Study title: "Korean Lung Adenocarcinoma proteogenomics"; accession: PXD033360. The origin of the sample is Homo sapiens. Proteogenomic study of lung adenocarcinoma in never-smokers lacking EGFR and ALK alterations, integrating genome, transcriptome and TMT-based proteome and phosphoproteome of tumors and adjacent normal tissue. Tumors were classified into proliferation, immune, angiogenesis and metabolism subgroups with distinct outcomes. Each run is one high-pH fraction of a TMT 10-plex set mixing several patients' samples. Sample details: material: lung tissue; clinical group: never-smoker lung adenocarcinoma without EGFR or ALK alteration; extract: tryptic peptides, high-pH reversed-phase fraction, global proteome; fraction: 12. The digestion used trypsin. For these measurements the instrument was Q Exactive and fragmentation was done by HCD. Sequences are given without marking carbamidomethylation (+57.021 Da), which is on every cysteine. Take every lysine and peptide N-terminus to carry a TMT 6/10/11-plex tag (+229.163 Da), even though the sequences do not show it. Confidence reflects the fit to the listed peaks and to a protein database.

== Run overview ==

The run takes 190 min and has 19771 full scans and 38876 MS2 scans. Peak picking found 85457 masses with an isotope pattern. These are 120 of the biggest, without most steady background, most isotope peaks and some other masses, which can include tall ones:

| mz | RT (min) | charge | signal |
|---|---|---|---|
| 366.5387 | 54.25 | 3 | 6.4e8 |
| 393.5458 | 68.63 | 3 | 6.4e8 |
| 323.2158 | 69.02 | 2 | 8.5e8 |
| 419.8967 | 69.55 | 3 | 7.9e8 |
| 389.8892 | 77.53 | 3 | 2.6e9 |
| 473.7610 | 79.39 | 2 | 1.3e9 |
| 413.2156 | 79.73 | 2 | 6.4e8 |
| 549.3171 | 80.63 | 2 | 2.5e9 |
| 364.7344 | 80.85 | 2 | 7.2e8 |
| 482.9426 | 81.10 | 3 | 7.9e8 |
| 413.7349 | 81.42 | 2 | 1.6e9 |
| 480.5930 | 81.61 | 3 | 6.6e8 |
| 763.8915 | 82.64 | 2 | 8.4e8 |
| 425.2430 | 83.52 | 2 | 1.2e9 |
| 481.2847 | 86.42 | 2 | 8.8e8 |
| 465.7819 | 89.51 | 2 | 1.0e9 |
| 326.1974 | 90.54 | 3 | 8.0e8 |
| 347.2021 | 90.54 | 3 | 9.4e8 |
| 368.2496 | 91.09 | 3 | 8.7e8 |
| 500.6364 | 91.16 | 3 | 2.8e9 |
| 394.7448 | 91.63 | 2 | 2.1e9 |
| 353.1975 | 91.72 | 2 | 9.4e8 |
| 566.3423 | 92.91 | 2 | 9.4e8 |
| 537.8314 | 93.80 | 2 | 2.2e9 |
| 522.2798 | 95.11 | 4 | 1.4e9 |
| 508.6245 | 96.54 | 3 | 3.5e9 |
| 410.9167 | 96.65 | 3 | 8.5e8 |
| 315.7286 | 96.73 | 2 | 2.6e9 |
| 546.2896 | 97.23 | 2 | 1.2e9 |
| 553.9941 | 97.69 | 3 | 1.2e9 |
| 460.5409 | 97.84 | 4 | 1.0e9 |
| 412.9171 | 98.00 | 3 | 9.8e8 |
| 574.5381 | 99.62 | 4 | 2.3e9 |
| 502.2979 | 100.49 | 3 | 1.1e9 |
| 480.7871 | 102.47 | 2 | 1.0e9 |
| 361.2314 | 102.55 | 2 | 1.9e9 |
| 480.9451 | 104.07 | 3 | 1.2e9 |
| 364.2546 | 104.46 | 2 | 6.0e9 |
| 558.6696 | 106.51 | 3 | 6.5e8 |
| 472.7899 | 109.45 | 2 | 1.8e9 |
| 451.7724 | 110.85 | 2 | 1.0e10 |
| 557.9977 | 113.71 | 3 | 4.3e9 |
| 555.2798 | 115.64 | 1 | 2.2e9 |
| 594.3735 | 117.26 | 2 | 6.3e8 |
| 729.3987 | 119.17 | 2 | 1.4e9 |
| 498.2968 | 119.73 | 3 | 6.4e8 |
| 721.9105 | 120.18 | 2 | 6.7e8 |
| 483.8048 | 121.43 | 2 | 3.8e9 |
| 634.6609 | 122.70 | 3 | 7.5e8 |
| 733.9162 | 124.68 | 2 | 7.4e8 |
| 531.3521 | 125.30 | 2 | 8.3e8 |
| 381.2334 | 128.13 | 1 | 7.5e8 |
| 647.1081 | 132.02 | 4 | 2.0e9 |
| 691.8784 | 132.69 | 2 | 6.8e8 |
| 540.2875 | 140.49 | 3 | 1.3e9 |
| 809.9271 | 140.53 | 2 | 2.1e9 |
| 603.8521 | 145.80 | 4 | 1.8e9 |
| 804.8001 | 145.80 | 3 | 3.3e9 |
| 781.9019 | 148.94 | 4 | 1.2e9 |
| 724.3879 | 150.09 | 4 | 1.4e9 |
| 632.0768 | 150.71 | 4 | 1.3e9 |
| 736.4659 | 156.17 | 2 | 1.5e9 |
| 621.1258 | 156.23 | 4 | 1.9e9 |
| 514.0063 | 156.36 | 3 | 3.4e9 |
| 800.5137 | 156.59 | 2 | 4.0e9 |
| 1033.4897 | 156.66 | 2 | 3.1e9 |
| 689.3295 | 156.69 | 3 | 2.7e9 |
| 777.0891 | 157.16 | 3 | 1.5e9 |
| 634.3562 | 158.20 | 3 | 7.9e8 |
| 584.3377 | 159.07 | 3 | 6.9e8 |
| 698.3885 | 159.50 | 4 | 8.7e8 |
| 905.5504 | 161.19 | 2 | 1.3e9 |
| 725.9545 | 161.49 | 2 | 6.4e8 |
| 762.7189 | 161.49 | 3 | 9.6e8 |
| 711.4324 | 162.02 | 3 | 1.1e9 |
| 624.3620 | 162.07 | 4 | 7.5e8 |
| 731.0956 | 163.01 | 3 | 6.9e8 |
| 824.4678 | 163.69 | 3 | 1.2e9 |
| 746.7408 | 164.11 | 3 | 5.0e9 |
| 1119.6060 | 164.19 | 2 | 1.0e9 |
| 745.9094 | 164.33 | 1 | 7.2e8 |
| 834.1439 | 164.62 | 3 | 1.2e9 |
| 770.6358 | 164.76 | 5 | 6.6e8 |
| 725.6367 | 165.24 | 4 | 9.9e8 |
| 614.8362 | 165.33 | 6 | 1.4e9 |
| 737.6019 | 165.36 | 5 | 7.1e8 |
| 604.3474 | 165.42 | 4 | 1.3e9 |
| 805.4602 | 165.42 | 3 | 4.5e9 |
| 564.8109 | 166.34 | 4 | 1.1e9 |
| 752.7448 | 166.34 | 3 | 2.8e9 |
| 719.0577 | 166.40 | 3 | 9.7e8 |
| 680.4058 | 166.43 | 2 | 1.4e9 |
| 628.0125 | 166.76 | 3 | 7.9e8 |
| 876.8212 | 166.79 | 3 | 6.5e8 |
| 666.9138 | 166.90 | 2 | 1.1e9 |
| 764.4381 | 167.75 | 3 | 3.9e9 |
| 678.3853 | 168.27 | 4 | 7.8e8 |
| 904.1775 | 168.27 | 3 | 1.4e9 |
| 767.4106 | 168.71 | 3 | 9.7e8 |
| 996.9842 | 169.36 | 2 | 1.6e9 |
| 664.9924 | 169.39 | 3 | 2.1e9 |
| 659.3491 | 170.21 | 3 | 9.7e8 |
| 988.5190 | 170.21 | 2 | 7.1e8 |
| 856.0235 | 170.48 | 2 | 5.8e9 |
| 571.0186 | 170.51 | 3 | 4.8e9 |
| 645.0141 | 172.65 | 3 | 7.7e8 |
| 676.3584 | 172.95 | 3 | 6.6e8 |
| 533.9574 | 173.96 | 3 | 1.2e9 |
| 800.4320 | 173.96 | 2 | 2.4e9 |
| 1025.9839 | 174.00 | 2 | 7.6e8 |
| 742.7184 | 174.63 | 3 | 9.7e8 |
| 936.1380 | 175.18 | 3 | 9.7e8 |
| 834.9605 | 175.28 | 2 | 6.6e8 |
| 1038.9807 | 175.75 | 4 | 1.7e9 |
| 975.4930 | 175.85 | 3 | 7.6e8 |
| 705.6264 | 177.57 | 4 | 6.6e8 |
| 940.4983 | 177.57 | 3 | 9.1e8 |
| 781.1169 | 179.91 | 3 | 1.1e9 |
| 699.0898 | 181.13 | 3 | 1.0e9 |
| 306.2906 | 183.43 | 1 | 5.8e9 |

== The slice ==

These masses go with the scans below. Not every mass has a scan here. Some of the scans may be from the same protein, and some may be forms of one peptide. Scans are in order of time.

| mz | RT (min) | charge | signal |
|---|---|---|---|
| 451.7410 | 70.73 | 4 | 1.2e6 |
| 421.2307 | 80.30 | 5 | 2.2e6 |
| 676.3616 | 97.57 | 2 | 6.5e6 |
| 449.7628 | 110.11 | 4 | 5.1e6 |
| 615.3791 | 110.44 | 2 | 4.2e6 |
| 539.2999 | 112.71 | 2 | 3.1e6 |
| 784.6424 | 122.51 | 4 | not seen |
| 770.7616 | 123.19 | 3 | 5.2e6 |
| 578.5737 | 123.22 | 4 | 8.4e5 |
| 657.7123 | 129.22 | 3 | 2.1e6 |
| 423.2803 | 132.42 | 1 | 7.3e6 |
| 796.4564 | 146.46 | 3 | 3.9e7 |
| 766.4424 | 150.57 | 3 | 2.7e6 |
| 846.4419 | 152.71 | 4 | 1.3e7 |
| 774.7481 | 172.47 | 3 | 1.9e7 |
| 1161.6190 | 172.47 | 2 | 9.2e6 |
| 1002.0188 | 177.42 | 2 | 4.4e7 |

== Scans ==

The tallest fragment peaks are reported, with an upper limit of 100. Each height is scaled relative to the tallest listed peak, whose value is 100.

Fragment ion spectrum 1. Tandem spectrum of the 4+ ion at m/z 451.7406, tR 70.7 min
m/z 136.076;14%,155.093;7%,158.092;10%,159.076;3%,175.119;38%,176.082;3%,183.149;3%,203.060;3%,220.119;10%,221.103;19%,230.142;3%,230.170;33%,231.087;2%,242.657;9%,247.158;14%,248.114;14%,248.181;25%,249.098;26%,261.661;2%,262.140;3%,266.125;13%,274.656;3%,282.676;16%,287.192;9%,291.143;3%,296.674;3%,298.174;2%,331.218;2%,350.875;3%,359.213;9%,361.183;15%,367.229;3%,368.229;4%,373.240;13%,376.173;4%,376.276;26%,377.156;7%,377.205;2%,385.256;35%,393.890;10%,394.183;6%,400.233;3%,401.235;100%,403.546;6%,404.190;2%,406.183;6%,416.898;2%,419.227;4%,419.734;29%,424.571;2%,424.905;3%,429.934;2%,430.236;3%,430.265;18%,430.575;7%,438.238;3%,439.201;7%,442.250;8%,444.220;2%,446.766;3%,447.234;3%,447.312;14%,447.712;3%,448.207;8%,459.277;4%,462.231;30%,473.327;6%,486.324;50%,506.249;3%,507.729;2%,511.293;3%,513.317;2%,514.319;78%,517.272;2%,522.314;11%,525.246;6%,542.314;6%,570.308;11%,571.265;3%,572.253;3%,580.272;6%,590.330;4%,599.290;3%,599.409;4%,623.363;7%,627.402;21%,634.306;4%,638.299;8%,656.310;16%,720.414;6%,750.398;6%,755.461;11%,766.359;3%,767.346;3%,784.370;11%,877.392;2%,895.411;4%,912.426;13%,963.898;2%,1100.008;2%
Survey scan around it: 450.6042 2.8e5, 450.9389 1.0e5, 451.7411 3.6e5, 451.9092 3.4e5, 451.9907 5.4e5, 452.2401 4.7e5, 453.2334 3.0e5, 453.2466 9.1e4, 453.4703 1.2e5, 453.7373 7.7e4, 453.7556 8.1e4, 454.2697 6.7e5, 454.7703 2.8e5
Assignment: GNLIQHQQGHTGER
Confidence: 0.99
Source protein: Zinc finger protein 417 (ZNF417, Q8TAU3) (or a close relative)
Interpreted peaks: 401.235 (b2), 514.319 (b3), 486.324 (a3), 175.119 (y1), 230.170 (cleaved tag), 462.231 (y4), 627.402 (b4), 656.310 (y6), 361.183 (y3), 912.426 (y8), 266.125 (int QH), 373.240 (a2), 755.461 (b5), 784.370 (y7), 158.092 (y1-17), 287.192 (b1), 448.207 (y8-17^2+), 638.299 (y6-18), 394.183 (int QHQ), 525.246 (y9^2+), 580.272 (y10-18^2+), 599.409 (a4), 767.346 (y7-17), 447.712 (y8-18^2+), 159.076 (int TG), 446.766 (b6^2+), 291.143 (y5-18^2+), 599.290 (y5), 447.234 (precursor-18^4+), 766.359 (y7-18), 444.220 (y4-18)

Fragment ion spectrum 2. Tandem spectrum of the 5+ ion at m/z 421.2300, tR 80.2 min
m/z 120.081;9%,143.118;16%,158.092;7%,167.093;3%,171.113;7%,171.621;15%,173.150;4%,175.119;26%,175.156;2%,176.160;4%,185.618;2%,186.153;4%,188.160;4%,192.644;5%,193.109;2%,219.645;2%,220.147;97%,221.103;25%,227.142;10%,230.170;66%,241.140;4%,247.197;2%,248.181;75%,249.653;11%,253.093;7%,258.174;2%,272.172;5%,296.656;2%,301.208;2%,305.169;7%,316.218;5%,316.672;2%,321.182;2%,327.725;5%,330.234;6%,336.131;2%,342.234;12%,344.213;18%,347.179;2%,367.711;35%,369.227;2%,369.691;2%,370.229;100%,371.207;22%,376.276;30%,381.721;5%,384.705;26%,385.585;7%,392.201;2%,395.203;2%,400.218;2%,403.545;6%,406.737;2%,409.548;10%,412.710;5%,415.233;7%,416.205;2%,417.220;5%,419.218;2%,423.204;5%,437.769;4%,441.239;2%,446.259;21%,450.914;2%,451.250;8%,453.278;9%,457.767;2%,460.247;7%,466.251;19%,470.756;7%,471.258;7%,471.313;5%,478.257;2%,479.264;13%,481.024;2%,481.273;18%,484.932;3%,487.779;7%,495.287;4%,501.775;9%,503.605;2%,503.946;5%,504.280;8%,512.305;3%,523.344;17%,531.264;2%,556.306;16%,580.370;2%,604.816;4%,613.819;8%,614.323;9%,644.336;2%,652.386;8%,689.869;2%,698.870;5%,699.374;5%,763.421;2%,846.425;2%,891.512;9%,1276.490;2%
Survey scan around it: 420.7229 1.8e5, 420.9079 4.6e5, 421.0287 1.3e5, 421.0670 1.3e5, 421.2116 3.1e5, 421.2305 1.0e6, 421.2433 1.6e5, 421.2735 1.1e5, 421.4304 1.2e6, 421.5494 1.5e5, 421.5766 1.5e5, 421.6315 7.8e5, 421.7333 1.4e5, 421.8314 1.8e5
Assignment: no confident match

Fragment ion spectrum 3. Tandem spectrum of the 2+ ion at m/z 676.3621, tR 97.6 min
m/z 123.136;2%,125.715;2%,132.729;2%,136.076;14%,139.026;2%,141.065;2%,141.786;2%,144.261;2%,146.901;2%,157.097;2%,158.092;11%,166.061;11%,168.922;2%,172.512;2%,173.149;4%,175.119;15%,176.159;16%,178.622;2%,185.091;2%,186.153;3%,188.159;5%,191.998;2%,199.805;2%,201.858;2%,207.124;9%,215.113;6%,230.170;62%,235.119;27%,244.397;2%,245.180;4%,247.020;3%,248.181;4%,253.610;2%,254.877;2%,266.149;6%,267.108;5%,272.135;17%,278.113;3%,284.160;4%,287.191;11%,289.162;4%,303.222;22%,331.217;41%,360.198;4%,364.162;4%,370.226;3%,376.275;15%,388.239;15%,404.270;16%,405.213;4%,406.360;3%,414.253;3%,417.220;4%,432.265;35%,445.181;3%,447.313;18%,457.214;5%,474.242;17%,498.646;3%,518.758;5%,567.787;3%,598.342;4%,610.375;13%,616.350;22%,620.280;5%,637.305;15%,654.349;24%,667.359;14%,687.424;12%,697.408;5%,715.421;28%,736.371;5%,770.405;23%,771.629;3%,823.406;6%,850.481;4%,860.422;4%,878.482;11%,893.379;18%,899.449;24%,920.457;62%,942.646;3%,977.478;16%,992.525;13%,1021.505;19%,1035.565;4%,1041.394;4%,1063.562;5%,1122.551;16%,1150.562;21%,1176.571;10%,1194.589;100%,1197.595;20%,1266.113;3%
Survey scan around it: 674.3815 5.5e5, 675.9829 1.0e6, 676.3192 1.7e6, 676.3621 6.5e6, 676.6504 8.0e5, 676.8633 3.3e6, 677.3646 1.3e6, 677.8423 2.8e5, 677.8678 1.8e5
Assignment: TTPSVYGGAGGR
Confidence: 0.99
Source protein: Keratin, type I cytoskeletal 20 (KRT20, P35900) (or a close relative)
Interpreted peaks: 920.457 (y10), 230.170 (cleaved tag), 331.217 (b1), 432.265 (b2), 715.421 (b5), 616.350 (b4), 303.222 (a1), 1021.505 (y11), 272.135 (y3-17), 474.242 (y6), 404.270 (a2), 175.119 (y1), 637.305 (y7), 136.076 (immonium Y), 667.359 (precursor-18^2+), 992.525 (b8), 687.424 (a5), 878.482 (b6), 158.092 (y1-17), 215.113 (y2-17), 823.406 (y9), 266.149 (int PSV-18), 457.214 (y6-17), 620.280 (y7-17), 697.408 (b5-18), 1063.562 (b9), 736.371 (y8), 598.342 (b4-18), 850.481 (a6), 417.220 (y5), 284.160 (int PSV), 289.162 (y3), 1035.565 (a9), 360.198 (y4), 278.113 (int YGG), 414.253 (b2-18), 185.091 (int PS), 157.097 (int PS-28)

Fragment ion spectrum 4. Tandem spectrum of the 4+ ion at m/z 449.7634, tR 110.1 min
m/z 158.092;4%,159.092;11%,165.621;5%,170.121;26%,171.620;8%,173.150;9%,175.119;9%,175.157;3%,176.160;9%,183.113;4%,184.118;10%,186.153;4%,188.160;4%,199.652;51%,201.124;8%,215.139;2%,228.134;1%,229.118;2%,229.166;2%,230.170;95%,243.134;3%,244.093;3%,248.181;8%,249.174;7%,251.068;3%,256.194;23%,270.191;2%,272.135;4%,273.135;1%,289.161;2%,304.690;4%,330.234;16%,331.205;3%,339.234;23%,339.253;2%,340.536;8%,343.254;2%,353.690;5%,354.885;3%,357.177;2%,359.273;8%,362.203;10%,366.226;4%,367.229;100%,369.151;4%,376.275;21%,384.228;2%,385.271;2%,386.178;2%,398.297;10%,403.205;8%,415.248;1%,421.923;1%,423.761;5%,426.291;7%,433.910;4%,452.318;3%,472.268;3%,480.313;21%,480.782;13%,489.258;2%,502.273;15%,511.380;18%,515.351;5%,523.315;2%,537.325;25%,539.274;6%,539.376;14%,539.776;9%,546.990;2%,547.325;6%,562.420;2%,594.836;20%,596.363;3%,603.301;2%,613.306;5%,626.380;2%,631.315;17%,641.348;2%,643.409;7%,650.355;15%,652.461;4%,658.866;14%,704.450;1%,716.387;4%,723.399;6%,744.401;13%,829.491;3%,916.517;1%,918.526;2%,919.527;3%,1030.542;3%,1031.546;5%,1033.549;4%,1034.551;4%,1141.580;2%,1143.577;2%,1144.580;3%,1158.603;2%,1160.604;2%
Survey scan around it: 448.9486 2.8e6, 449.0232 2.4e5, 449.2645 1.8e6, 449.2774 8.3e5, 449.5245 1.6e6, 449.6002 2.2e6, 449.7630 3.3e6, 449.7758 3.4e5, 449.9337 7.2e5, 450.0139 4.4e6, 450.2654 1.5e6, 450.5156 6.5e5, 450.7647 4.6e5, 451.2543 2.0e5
Assignment: HIQDLNWQRK
Confidence: 0.99
Source protein: Pre-mRNA-splicing factor SPF27 (BCAS2, O75934)
Interpreted peaks: 367.229 (b1), 230.170 (cleaved tag), 537.325 (y6^2+), 339.234 (a1), 480.313 (b2), 376.275 (y1), 594.836 (y7^2+), 650.355 (y8-17^2+), 658.866 (y8^2+), 480.782 (y5^2+), 159.092 (immonium W), 362.203 (b4^2+), 184.118 (b1^2+), 643.409 (y3-17), 723.399 (b4), 423.761 (y4^2+), 353.690 (b4-17^2+), 515.351 (y2-17), 304.690 (b3^2+), 829.491 (y4-17), 452.318 (a2), 472.268 (y5-17^2+), 357.177 (int IQD), 415.248 (y4-17^2+)

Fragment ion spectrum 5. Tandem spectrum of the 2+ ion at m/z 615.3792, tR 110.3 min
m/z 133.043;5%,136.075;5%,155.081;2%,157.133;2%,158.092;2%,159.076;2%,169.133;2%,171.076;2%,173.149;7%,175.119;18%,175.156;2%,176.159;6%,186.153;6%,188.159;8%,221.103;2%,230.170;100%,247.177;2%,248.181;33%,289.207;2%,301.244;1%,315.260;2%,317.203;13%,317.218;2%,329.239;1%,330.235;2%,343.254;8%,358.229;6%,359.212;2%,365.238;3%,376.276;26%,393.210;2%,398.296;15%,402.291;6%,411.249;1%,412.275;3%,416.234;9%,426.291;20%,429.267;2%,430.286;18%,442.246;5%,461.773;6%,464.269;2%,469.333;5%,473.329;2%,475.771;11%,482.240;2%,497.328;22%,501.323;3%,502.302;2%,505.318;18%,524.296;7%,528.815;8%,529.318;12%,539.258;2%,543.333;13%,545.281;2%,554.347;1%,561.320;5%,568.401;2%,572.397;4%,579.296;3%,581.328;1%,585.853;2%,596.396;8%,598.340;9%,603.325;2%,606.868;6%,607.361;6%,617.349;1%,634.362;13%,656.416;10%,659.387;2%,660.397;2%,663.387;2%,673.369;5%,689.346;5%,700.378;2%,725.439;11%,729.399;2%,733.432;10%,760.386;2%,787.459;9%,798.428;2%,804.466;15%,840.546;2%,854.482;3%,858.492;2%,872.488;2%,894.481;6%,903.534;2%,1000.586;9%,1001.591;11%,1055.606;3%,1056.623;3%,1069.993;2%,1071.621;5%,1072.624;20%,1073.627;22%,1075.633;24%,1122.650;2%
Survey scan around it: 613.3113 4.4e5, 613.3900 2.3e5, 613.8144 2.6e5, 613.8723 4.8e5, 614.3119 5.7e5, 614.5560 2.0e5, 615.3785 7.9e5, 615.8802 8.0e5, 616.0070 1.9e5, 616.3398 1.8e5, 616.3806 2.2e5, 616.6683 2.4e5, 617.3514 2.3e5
Assignment: PVAVEEK
Confidence: 0.99
Source protein: Coiled-coil domain-containing protein 12 (CCDC12, Q8WUD4)
Interpreted peaks: 230.170 (cleaved tag), 376.276 (y1), 497.328 (b3), 426.291 (b2), 505.318 (y2), 804.466 (y5), 398.296 (a2), 634.362 (y3), 725.439 (b5), 733.432 (y4), 596.396 (b4), 606.868 (precursor-17^2+), 469.333 (a3), 854.482 (b6), 903.534 (y6), 568.401 (a4)

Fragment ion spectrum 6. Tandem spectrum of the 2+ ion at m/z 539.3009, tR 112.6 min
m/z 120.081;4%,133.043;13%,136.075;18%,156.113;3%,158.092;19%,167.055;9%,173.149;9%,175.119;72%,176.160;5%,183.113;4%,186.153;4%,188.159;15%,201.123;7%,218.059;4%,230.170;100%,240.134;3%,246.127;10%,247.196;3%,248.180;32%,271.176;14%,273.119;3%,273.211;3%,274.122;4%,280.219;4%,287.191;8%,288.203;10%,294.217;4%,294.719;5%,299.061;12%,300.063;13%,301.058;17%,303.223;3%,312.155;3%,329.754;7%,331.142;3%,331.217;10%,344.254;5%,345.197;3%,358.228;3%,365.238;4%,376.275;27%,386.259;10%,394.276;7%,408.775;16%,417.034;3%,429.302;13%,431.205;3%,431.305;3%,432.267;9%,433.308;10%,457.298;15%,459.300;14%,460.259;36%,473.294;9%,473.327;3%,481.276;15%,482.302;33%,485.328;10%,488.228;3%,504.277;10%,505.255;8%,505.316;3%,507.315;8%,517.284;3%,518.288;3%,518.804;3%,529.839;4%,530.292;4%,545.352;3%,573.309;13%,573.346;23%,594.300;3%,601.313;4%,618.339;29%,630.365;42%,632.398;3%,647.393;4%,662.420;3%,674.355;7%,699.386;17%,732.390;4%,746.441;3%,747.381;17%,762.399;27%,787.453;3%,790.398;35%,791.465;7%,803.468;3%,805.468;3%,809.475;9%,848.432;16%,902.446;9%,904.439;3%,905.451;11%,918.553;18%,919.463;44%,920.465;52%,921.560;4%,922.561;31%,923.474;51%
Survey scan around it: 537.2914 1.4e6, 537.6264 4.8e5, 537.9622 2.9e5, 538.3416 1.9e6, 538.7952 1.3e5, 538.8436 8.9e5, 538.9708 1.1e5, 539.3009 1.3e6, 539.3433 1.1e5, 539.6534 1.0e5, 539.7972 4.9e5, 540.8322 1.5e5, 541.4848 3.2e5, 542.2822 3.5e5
Assignment: TELGCLR
Confidence: 0.99
Source protein: Retinoic acid receptor RXR-alpha (RXRA, P19793) (or a close relative)
Interpreted peaks: 230.170 (cleaved tag), 175.119 (y1), 630.365 (b4), 460.259 (b2), 790.398 (b5), 618.339 (y5), 762.399 (a5), 573.346 (b3), 158.092 (y1-17), 747.381 (y6), 271.176 (y2-17), 133.043 (immonium C(cam)), 331.217 (b1), 288.203 (y2), 432.267 (a2), 505.255 (y4), 601.313 (y5-17), 530.292 (precursor-18^2+), 331.142 (int LGC), 303.223 (a1), 545.352 (a3), 488.228 (y4-17), 431.205 (y3-17)

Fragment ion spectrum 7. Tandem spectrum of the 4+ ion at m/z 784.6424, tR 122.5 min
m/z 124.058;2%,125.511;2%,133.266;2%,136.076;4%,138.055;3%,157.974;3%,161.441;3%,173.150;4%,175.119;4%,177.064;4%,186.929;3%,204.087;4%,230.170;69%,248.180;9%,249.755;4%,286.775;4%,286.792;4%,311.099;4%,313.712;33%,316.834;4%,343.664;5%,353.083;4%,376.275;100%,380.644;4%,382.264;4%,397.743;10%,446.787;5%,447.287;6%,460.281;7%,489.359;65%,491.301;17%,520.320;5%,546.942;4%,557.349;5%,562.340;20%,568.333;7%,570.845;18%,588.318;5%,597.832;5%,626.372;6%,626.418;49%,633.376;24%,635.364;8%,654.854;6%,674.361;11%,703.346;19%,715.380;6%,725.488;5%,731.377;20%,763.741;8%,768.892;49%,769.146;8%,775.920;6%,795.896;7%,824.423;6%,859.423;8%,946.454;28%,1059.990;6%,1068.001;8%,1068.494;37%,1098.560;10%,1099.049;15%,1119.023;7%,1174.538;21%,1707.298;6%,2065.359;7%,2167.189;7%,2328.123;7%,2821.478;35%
Assignment: TEQDETGKWNEDEDQM[Oxidation]VHLK
Confidence: 0.99
Source protein: Dihydropyrimidine dehydrogenase [NADP(+)] (DPYD, Q12882)
Interpreted peaks: 376.275 (y1), 230.170 (cleaved tag), 489.359 (y2), 626.418 (y3), 1068.494 (b14^2+), 313.712 (y3^2+), 946.454 (b12^2+), 703.346 (b4), 674.361 (b8^2+), 824.423 (b10^2+), 588.318 (b3), 725.488 (y4)

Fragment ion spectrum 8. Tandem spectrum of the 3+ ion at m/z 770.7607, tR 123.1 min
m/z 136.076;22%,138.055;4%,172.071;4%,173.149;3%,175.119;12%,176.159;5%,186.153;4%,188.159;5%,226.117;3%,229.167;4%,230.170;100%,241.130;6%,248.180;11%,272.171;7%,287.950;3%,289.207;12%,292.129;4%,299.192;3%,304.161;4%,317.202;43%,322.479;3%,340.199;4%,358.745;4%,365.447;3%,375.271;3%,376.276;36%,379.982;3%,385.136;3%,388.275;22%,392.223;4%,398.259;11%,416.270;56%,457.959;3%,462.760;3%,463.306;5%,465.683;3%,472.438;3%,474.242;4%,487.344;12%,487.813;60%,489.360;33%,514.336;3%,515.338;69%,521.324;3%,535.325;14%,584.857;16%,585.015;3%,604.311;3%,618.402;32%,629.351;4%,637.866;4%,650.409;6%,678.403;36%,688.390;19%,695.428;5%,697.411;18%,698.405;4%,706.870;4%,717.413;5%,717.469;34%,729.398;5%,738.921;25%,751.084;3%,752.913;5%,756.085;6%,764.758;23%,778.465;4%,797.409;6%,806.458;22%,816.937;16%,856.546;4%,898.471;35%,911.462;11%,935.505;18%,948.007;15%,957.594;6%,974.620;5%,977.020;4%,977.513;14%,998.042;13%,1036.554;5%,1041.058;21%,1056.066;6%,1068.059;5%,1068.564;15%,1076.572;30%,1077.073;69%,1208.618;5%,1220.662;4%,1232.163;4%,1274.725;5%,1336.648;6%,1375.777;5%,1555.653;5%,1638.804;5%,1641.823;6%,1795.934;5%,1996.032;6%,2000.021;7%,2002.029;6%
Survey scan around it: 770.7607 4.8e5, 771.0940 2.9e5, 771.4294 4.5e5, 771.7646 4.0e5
Assignment: SVVYQETNGETRVEIK
Confidence: 0.99
Source protein: Phosphoribosyl pyrophosphate synthase-associated protein 1 (PRPSAP1, Q14558)
Interpreted peaks: 230.170 (cleaved tag), 515.338 (b3), 487.813 (y6^2+), 416.270 (b2), 317.202 (b1), 376.276 (y1), 678.403 (b4), 898.471 (y13^2+), 717.469 (y4), 489.360 (y2), 618.402 (y3), 764.758 (precursor-18^3+), 806.458 (b5), 136.076 (immonium Y), 388.275 (a2), 688.390 (y10^2+), 935.505 (b6), 816.937 (y12^2+), 948.007 (y14^2+), 289.207 (a1), 487.344 (a3), 911.462 (b14^2+), 398.259 (b2-18), 650.409 (a4), 797.409 (b12^2+), 957.594 (y6-17), 1336.648 (b10), 1036.554 (b7), 974.620 (y6), 1375.777 (y10), 752.913 (y11^2+), 1274.725 (y9), 1795.934 (y13), 292.129 (int YQ), 778.465 (a5), 856.546 (y5-17), 172.071 (int NG), 629.351 (y9-17^2+), 637.866 (y9^2+)

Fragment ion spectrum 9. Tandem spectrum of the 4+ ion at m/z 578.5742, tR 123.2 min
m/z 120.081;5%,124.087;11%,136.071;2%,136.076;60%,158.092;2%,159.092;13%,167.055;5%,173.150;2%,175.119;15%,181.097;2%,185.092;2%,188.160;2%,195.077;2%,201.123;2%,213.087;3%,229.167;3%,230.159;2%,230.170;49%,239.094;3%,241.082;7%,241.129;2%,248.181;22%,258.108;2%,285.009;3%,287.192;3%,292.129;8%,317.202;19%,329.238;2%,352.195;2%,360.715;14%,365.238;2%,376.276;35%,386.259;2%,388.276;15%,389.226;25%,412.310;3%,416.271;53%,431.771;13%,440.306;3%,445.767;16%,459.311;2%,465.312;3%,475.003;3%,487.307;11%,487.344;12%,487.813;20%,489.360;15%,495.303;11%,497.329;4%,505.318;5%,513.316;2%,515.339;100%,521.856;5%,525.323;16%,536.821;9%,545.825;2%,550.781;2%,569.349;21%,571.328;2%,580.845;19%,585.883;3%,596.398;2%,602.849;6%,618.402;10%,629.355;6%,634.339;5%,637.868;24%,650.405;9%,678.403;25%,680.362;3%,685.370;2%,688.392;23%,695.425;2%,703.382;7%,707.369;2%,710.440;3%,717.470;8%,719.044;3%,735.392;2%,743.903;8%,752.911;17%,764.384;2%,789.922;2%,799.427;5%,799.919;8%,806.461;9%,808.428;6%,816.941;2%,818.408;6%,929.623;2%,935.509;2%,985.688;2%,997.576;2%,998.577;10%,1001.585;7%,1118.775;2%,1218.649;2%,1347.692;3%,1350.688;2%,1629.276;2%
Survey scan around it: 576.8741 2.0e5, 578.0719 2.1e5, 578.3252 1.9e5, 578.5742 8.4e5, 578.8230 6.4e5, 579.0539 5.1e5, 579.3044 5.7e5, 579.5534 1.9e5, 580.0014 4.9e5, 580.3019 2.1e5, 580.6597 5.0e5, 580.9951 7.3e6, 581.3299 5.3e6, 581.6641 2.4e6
Assignment: SVVYQETNGETRVEIK via the M+1 peak
Confidence: 0.99
Source protein: Phosphoribosyl pyrophosphate synthase-associated protein 1 (PRPSAP1, Q14558)
Interpreted peaks: 515.339 (b3), 136.076 (immonium Y), 416.271 (b2), 230.170 (cleaved tag), 376.276 (y1), 678.403 (b4), 637.868 (y9^2+), 688.392 (y10^2+), 487.813 (y6^2+), 317.202 (b1), 580.845 (y8^2+), 752.911 (y11^2+), 489.360 (y2), 388.276 (a2), 487.344 (a3), 618.402 (y3), 650.405 (a4), 806.461 (b5), 743.903 (y11-18^2+), 292.129 (int YQ), 717.470 (y4), 808.428 (y12-17^2+), 629.355 (y9-17^2+), 497.329 (b3-18), 935.509 (b6), 816.941 (y12^2+), 258.108 (int QE)

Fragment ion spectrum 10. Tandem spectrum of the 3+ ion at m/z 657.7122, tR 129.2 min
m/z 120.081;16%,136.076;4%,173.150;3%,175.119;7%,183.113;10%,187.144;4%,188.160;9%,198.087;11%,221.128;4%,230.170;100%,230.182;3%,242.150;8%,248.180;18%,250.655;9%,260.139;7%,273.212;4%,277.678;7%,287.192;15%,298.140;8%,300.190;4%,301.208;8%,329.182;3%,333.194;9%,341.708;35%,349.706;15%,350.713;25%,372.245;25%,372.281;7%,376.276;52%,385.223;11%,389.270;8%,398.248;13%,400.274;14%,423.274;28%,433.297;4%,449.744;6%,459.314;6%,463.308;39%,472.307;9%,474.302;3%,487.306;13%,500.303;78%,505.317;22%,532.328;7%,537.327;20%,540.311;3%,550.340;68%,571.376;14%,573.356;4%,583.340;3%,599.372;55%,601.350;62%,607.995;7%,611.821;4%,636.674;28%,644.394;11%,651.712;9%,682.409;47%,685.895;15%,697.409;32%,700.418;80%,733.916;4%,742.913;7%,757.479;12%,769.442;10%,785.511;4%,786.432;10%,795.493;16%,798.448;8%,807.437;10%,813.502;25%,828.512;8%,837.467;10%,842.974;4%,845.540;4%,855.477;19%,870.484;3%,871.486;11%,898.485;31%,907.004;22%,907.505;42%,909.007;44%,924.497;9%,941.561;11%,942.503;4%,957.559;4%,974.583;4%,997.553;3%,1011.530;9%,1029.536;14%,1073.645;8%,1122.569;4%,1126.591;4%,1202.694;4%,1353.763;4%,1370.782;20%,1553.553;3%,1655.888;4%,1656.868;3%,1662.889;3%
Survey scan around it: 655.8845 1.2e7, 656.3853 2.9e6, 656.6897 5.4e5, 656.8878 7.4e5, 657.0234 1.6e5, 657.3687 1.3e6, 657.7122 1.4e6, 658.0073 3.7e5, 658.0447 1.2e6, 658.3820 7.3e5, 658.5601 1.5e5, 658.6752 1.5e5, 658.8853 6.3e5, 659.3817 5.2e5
Assignment: GLSNPAEVEALREK
Confidence: 0.99
Source protein: Retinoic acid receptor RXR-alpha (RXRA, P19793)
Interpreted peaks: 230.170 (cleaved tag), 601.350 (b4), 376.276 (y1), 898.485 (b7), 423.274 (y5^2+), 505.317 (y2), 1370.782 (y10), 537.327 (y7^2+), 685.895 (y10^2+), 287.192 (b1), 400.274 (b2), 487.306 (b3), 757.479 (y4-17), 644.394 (y3-17), 769.442 (b6), 786.432 (y12^2+), 651.712 (precursor-18^3+), 298.140 (int PAE), 828.512 (y5-17), 1073.645 (y7), 742.913 (y11^2+), 372.281 (a2), 459.314 (a3), 957.559 (y6-17), 733.916 (b12^2+), 845.540 (y5), 974.583 (y6), 1353.763 (y10-17), 573.356 (a4), 1202.694 (y8), 842.974 (y13^2+), 1126.591 (b9), 583.340 (b4-18), 997.553 (b8), 870.484 (a7)

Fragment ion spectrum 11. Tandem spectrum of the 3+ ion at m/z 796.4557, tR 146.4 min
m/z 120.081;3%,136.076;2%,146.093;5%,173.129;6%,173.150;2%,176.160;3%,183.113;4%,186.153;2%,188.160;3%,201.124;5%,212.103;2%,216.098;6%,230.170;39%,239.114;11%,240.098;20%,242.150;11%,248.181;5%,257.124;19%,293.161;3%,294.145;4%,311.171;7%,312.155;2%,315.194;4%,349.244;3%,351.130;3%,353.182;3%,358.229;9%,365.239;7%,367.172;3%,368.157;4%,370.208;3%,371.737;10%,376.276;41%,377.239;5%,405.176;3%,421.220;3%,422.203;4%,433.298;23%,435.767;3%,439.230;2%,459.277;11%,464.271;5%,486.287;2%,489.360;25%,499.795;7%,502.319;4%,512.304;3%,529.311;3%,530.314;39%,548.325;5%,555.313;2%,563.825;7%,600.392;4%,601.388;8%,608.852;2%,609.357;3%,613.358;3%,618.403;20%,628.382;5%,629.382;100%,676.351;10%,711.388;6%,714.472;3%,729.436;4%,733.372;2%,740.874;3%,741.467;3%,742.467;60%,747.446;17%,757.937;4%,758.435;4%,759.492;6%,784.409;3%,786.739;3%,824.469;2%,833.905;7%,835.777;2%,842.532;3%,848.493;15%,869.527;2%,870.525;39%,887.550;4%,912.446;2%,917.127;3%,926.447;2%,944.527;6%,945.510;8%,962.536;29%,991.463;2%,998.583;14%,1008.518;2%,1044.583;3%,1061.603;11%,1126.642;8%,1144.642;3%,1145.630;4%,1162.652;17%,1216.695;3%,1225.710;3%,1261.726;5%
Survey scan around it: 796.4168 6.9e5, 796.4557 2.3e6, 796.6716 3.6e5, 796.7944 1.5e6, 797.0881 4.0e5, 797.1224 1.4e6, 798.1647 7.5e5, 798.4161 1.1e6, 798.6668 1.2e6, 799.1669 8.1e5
Assignment: QTAVLQQQVTVNTEELK
Confidence: 0.99
Source protein: Keratin, type I cytoskeletal 20 (KRT20, P35900) (or a close relative)
Interpreted peaks: 629.382 (b4), 742.467 (b5), 376.276 (y1), 530.314 (b3), 230.170 (cleaved tag), 870.525 (b6), 962.536 (y6), 489.360 (y2), 618.403 (y3), 257.124 (int QQ), 1162.652 (y8), 747.446 (y4), 848.493 (y5), 998.583 (b7), 242.150 (int LQ), 459.277 (b2), 1061.603 (y7), 358.229 (b1), 945.510 (y6-17), 601.388 (a4), 1126.642 (b8), 944.527 (y6-18), 216.098 (int NT), 173.129 (int VT-28), 1261.726 (y9), 201.124 (int VT), 502.319 (a3), 1145.630 (y8-17), 600.392 (y3-18), 729.436 (y4-18), 183.113 (int VT-18), 370.208 (int LQQ), 512.304 (b3-18), 1044.583 (y7-17), 1225.710 (b9), 842.532 (a6), 714.472 (a5), 1144.642 (y8-18)

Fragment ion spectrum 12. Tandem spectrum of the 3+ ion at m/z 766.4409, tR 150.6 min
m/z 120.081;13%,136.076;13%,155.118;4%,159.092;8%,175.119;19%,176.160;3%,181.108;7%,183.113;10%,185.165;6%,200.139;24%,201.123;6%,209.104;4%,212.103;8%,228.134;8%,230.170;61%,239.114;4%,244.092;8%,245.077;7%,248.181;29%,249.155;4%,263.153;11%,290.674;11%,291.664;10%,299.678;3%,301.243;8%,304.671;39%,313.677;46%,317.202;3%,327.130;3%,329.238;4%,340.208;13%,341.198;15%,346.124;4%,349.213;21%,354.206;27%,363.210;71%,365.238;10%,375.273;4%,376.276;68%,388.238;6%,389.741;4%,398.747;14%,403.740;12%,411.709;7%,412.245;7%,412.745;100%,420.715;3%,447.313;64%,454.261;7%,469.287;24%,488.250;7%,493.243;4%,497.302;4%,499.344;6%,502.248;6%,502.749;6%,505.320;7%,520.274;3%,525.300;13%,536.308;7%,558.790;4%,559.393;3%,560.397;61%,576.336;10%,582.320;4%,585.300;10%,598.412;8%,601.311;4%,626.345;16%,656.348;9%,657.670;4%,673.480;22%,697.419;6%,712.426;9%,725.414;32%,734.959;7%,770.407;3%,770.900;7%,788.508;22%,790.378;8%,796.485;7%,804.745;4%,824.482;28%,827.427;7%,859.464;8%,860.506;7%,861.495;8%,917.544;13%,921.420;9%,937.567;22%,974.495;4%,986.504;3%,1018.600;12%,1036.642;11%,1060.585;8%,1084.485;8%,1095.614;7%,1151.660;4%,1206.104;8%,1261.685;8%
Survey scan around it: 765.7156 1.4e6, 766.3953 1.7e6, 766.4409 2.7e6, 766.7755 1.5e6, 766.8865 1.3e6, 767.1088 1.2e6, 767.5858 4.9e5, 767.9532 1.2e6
Assignment: TGHTVVLVDQTEDILAK
Confidence: 0.99
Source protein: Hydroxyacyl-coenzyme A dehydrogenase, mitochondrial (HADH, Q16836)
Interpreted peaks: 412.745 (b6^2+), 363.210 (b5^2+), 376.276 (y1), 447.313 (y2), 230.170 (cleaved tag), 560.397 (y3), 313.677 (b4^2+), 304.671 (b4-18^2+), 725.414 (b5), 824.482 (b6), 354.206 (b5-18^2+), 469.287 (b7^2+), 673.480 (y4), 937.567 (b7), 788.508 (y5), 626.345 (b4), 525.300 (b3), 917.544 (y6), 1018.600 (y7), 403.740 (b6-18^2+), 263.153 (b3^2+), 1036.642 (b8), 576.336 (b9^2+), 183.113 (int TV-18), 1261.685 (y9), 244.092 (int DQ), 796.485 (a6), 245.077 (int ED), 201.123 (int TV), 697.419 (a5), 388.238 (b2), 239.114 (int HT), 497.302 (a3), 1151.660 (b9), 346.124 (int TED)

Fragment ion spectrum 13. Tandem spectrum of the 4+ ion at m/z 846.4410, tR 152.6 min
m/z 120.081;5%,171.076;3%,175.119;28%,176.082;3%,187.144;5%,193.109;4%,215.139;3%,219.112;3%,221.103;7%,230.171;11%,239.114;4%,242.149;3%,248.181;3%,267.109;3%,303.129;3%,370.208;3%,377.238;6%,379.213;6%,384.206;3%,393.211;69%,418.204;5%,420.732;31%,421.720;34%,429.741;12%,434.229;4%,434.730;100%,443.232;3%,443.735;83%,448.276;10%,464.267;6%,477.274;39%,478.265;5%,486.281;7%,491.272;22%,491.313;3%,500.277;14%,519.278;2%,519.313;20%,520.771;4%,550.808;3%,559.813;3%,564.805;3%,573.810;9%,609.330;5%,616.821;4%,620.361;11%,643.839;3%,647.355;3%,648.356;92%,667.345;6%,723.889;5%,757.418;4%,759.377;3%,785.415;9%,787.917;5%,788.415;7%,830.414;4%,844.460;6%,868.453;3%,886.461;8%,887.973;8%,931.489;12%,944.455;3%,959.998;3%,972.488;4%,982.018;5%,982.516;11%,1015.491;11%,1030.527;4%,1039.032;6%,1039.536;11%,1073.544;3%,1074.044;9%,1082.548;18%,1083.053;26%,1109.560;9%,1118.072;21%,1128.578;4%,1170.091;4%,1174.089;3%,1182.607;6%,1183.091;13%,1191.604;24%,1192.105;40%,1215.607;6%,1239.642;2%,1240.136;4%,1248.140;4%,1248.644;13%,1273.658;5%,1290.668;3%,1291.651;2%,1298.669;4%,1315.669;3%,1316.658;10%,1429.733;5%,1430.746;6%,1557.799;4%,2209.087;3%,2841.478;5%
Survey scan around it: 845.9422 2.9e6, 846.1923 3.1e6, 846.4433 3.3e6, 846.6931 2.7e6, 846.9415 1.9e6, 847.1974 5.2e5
Assignment: FAAEHTIFASNTSSLQITSIANATTRQDR via the M+2 peak
Confidence: 0.99
Source protein: Hydroxyacyl-coenzyme A dehydrogenase, mitochondrial (HADH, Q16836)
Interpreted peaks: 434.730 (b6-18^2+), 648.356 (b4), 443.735 (b6^2+), 393.211 (b5^2+), 1192.105 (y22^2+ 13C), 175.119 (y1), 1083.053 (y20^2+ 13C), 1191.604 (y22^2+), 491.272 (b7-18^2+), 1118.072 (y21^2+), 519.313 (b3), 1082.548 (y20^2+), 500.277 (b7^2+), 1183.091 (y22-17^2+), 1248.644 (y23^2+ 13C), 931.489 (y17^2+), 982.516 (y18^2+ 13C), 620.361 (a4), 1015.491 (y9-17), 230.171 (cleaved tag), 1039.536 (y19^2+ 13C), 1316.658 (y12-17), 448.276 (b2), 573.810 (b8^2+), 1074.044 (y20-17^2+), 785.415 (b5), 887.973 (y16^2+), 886.461 (b6), 221.103 (int HT-18), 788.415 (y14^2+ 13C), 667.345 (y12^2+), 1039.032 (y19^2+), 1182.607 (y22-18^2+), 377.238 (b1), 844.460 (y15^2+), 1215.607 (y11-17), 1430.746 (y13-17 13C), 787.917 (y14^2+), 982.018 (y18^2+), 120.081 (immonium F), 1429.733 (y13-17), 418.204 (y3), 723.889 (y13^2+), 187.144 (int TI-28), 609.330 (b9^2+), 1248.140 (y23^2+), 830.414 (y7-17), 616.821 (y11^2+), 1128.578 (y10-17), 1557.799 (y14-17), 1298.669 (y24^2+), 239.114 (int HT), 1030.527 (y19-17^2+), 757.418 (a5), 1240.136 (y23-17^2+ 13C), 384.206 (b5-18^2+), 564.805 (b8-18^2+), 242.149 (int LQ), 944.455 (y8-17), 215.139 (int TI), 759.377 (y6-17), 267.109 (int EH), 643.839 (b10-18^2+), 1073.544 (y20-18^2+), 370.208 (int IANA), 868.453 (b6-18), 1315.669 (y12-18), 219.112 (int FA), 491.313 (a3), 303.129 (int SNT), 1239.642 (y23-17^2+)

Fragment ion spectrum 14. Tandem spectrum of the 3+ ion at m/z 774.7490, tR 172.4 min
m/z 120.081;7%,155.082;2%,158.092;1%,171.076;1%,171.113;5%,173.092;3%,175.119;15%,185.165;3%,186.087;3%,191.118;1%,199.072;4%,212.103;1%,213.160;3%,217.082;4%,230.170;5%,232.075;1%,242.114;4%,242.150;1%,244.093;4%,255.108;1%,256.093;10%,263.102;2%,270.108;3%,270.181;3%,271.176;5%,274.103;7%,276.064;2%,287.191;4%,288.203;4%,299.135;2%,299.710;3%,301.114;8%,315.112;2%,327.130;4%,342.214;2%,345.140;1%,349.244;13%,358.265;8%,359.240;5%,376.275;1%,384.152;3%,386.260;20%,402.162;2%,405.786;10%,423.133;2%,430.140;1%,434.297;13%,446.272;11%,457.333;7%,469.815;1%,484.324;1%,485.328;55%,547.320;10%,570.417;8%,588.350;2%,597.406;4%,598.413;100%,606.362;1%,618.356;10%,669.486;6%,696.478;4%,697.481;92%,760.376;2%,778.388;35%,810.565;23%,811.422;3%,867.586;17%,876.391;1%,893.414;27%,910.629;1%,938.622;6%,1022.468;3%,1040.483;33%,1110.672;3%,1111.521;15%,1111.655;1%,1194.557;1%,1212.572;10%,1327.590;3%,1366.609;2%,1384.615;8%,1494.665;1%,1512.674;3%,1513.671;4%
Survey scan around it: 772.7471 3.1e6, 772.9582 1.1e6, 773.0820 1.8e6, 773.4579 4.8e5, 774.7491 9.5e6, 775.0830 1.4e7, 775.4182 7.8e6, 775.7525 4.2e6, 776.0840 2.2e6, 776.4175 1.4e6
Assignment: GVVIVLGAGDTAFDCATSALR
Confidence: 0.99
Source protein: Dihydropyrimidine dehydrogenase [NADP(+)] (DPYD, Q12882)
Interpreted peaks: 598.413 (b4), 697.481 (b5), 485.328 (b3), 778.388 (y7), 1040.483 (y9), 893.414 (y8), 810.565 (b6), 386.260 (b2), 867.586 (b7), 1111.521 (y10), 175.119 (y1), 446.272 (y4), 618.356 (y6), 1212.572 (y11), 256.093 (int GDT-18), 547.320 (y5), 301.114 (int GAGD), 1384.615 (y13), 570.417 (a4), 358.265 (a2), 120.081 (immonium F), 274.103 (int GDT), 457.333 (a3), 938.622 (b8), 669.486 (a5), 171.113 (int LG), 359.240 (y3), 271.176 (y2-17), 230.170 (cleaved tag), 287.191 (b1), 199.072 (int DT-18), 217.082 (int DT), 244.093 (int AGD), 1513.671 (y15 13C), 288.203 (y2), 1110.672 (b10), 270.181 (int VLG), 1327.590 (y12), 173.092 (int TA), 1512.674 (y15), 186.087 (int GAG), 213.160 (int VI), 185.165 (int VI-28), 1022.468 (y9-18), 263.102 (int FD), 423.133 (int FDC), 155.082 (int TA-18), 342.214 (y3-17), 760.376 (y7-18), 276.064 (int DC), 1366.609 (y13-18), 232.075 (int CA), 1494.665 (y15-18), 910.629 (a8), 345.140 (int AGDT), 158.092 (y1-17), 242.150 (int LGA), 1194.557 (y11-18), 876.391 (y8-17)

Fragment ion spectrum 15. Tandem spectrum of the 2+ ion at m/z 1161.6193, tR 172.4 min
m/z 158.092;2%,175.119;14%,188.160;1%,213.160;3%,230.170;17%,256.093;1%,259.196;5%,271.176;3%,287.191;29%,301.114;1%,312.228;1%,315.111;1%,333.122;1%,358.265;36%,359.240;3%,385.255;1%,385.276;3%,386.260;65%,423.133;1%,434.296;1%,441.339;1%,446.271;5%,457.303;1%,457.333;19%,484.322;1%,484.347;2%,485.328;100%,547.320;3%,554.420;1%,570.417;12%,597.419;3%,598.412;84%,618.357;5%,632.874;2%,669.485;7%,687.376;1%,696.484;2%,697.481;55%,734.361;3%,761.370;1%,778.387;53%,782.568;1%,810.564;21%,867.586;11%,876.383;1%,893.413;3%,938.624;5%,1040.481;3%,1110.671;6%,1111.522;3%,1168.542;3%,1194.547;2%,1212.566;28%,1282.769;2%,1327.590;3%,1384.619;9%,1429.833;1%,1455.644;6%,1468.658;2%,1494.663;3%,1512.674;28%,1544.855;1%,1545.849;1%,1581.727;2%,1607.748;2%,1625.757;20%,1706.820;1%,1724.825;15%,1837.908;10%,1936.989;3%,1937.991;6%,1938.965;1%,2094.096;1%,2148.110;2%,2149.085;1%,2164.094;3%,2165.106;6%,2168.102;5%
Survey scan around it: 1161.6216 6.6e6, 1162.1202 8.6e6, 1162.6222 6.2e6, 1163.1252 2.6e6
The same neutral mass as scan 14, in a different charge state and at about the same time. Recurring here: that scan's y7, y8, y9, y10, y11, y12, y13 and y15.
Assignment: GVVIVLGAGDTAFDCATSALR
Confidence: 0.99
Source protein: Dihydropyrimidine dehydrogenase [NADP(+)] (DPYD, Q12882)
Interpreted peaks: 485.328 (b3), 598.412 (b4), 386.260 (b2), 697.481 (b5), 778.387 (y7), 358.265 (a2), 287.191 (b1), 1212.566 (y11), 1512.674 (y15), 810.564 (b6), 1625.757 (y16), 457.333 (a3), 230.170 (cleaved tag), 1724.825 (y17), 175.119 (y1), 570.417 (a4), 867.586 (b7), 1837.908 (y18), 1384.619 (y13), 669.485 (a5), 1455.644 (y14), 1110.671 (b10), 1937.991 (y19 13C), 938.624 (b8), 259.196 (a1), 618.357 (y6), 446.271 (y4), 893.413 (y8), 547.320 (y5), 1111.522 (y10), 1936.989 (y19), 1327.590 (y12), 1494.663 (y15-18), 359.240 (y3), 213.160 (int VI), 1040.481 (y9), 271.176 (y2-17), 1607.748 (y16-18), 158.092 (y1-17), 2148.110 (b20), 1194.547 (y11-18), 782.568 (a6), 423.133 (int FDC), 1545.849 (b14 13C), 1706.820 (y17-18), 315.111 (int CAT-18), 333.122 (int CAT), 1429.833 (b13), 1544.855 (b14), 301.114 (int GAGD), 312.228 (int VVI), 876.383 (y8-17)

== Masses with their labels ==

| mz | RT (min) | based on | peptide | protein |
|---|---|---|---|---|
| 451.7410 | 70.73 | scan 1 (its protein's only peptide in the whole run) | GNLIQHQQGHTGER | ZNF417 (or a close relative) (rests on one peptide) |
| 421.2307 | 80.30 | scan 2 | unlabelled | - |
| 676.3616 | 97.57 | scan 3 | TTPSVYGGAGGR | KRT20 (or a close relative) |
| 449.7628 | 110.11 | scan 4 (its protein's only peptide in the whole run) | HIQDLNWQRK | BCAS2 (rests on one peptide) |
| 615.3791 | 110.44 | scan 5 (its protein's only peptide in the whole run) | PVAVEEK | CCDC12 (rests on one peptide) |
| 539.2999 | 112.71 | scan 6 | TELGCLR | RXRA (or a close relative) |
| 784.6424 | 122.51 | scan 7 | TEQDETGKWNEDEDQM[Oxidation]VHLK | DPYD |
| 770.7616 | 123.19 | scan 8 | SVVYQETNGETRVEIK | PRPSAP1 |
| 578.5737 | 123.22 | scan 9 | SVVYQETNGETRVEIK via the M+1 peak | PRPSAP1 |
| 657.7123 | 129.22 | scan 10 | GLSNPAEVEALREK | RXRA |
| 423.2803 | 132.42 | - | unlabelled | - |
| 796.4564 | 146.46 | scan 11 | QTAVLQQQVTVNTEELK | KRT20 (or a close relative) |
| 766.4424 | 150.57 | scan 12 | TGHTVVLVDQTEDILAK | HADH |
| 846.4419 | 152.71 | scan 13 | FAAEHTIFASNTSSLQITSIANATTRQDR via the M+2 peak | HADH |
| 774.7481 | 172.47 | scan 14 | GVVIVLGAGDTAFDCATSALR | DPYD |
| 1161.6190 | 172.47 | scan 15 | GVVIVLGAGDTAFDCATSALR | DPYD |
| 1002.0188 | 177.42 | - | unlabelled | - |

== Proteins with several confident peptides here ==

- Scans 3 and 11: 2 peptides of Keratin, type I cytoskeletal 20 (KRT20, P35900). These scans cover residues 31-42 and 264-280 of its 424 residues.
- Scans 6 and 10: 2 peptides of Retinoic acid receptor RXR-alpha (RXRA, P19793). These scans cover residues 365-371 and 382-395 of its 462 residues. 1 of the peptides could also come from a close relative.
- Scans 7, 14 and 15: 2 peptides of Dihydropyrimidine dehydrogenase [NADP(+)] (DPYD, Q12882). These scans cover residues 333-353 and 411-430 of its 1025 residues.
- Scans 12 and 13: 2 peptides of Hydroxyacyl-coenzyme A dehydrogenase, mitochondrial (HADH, Q16836). These scans cover residues 49-65 and 137-165 of its 314 residues.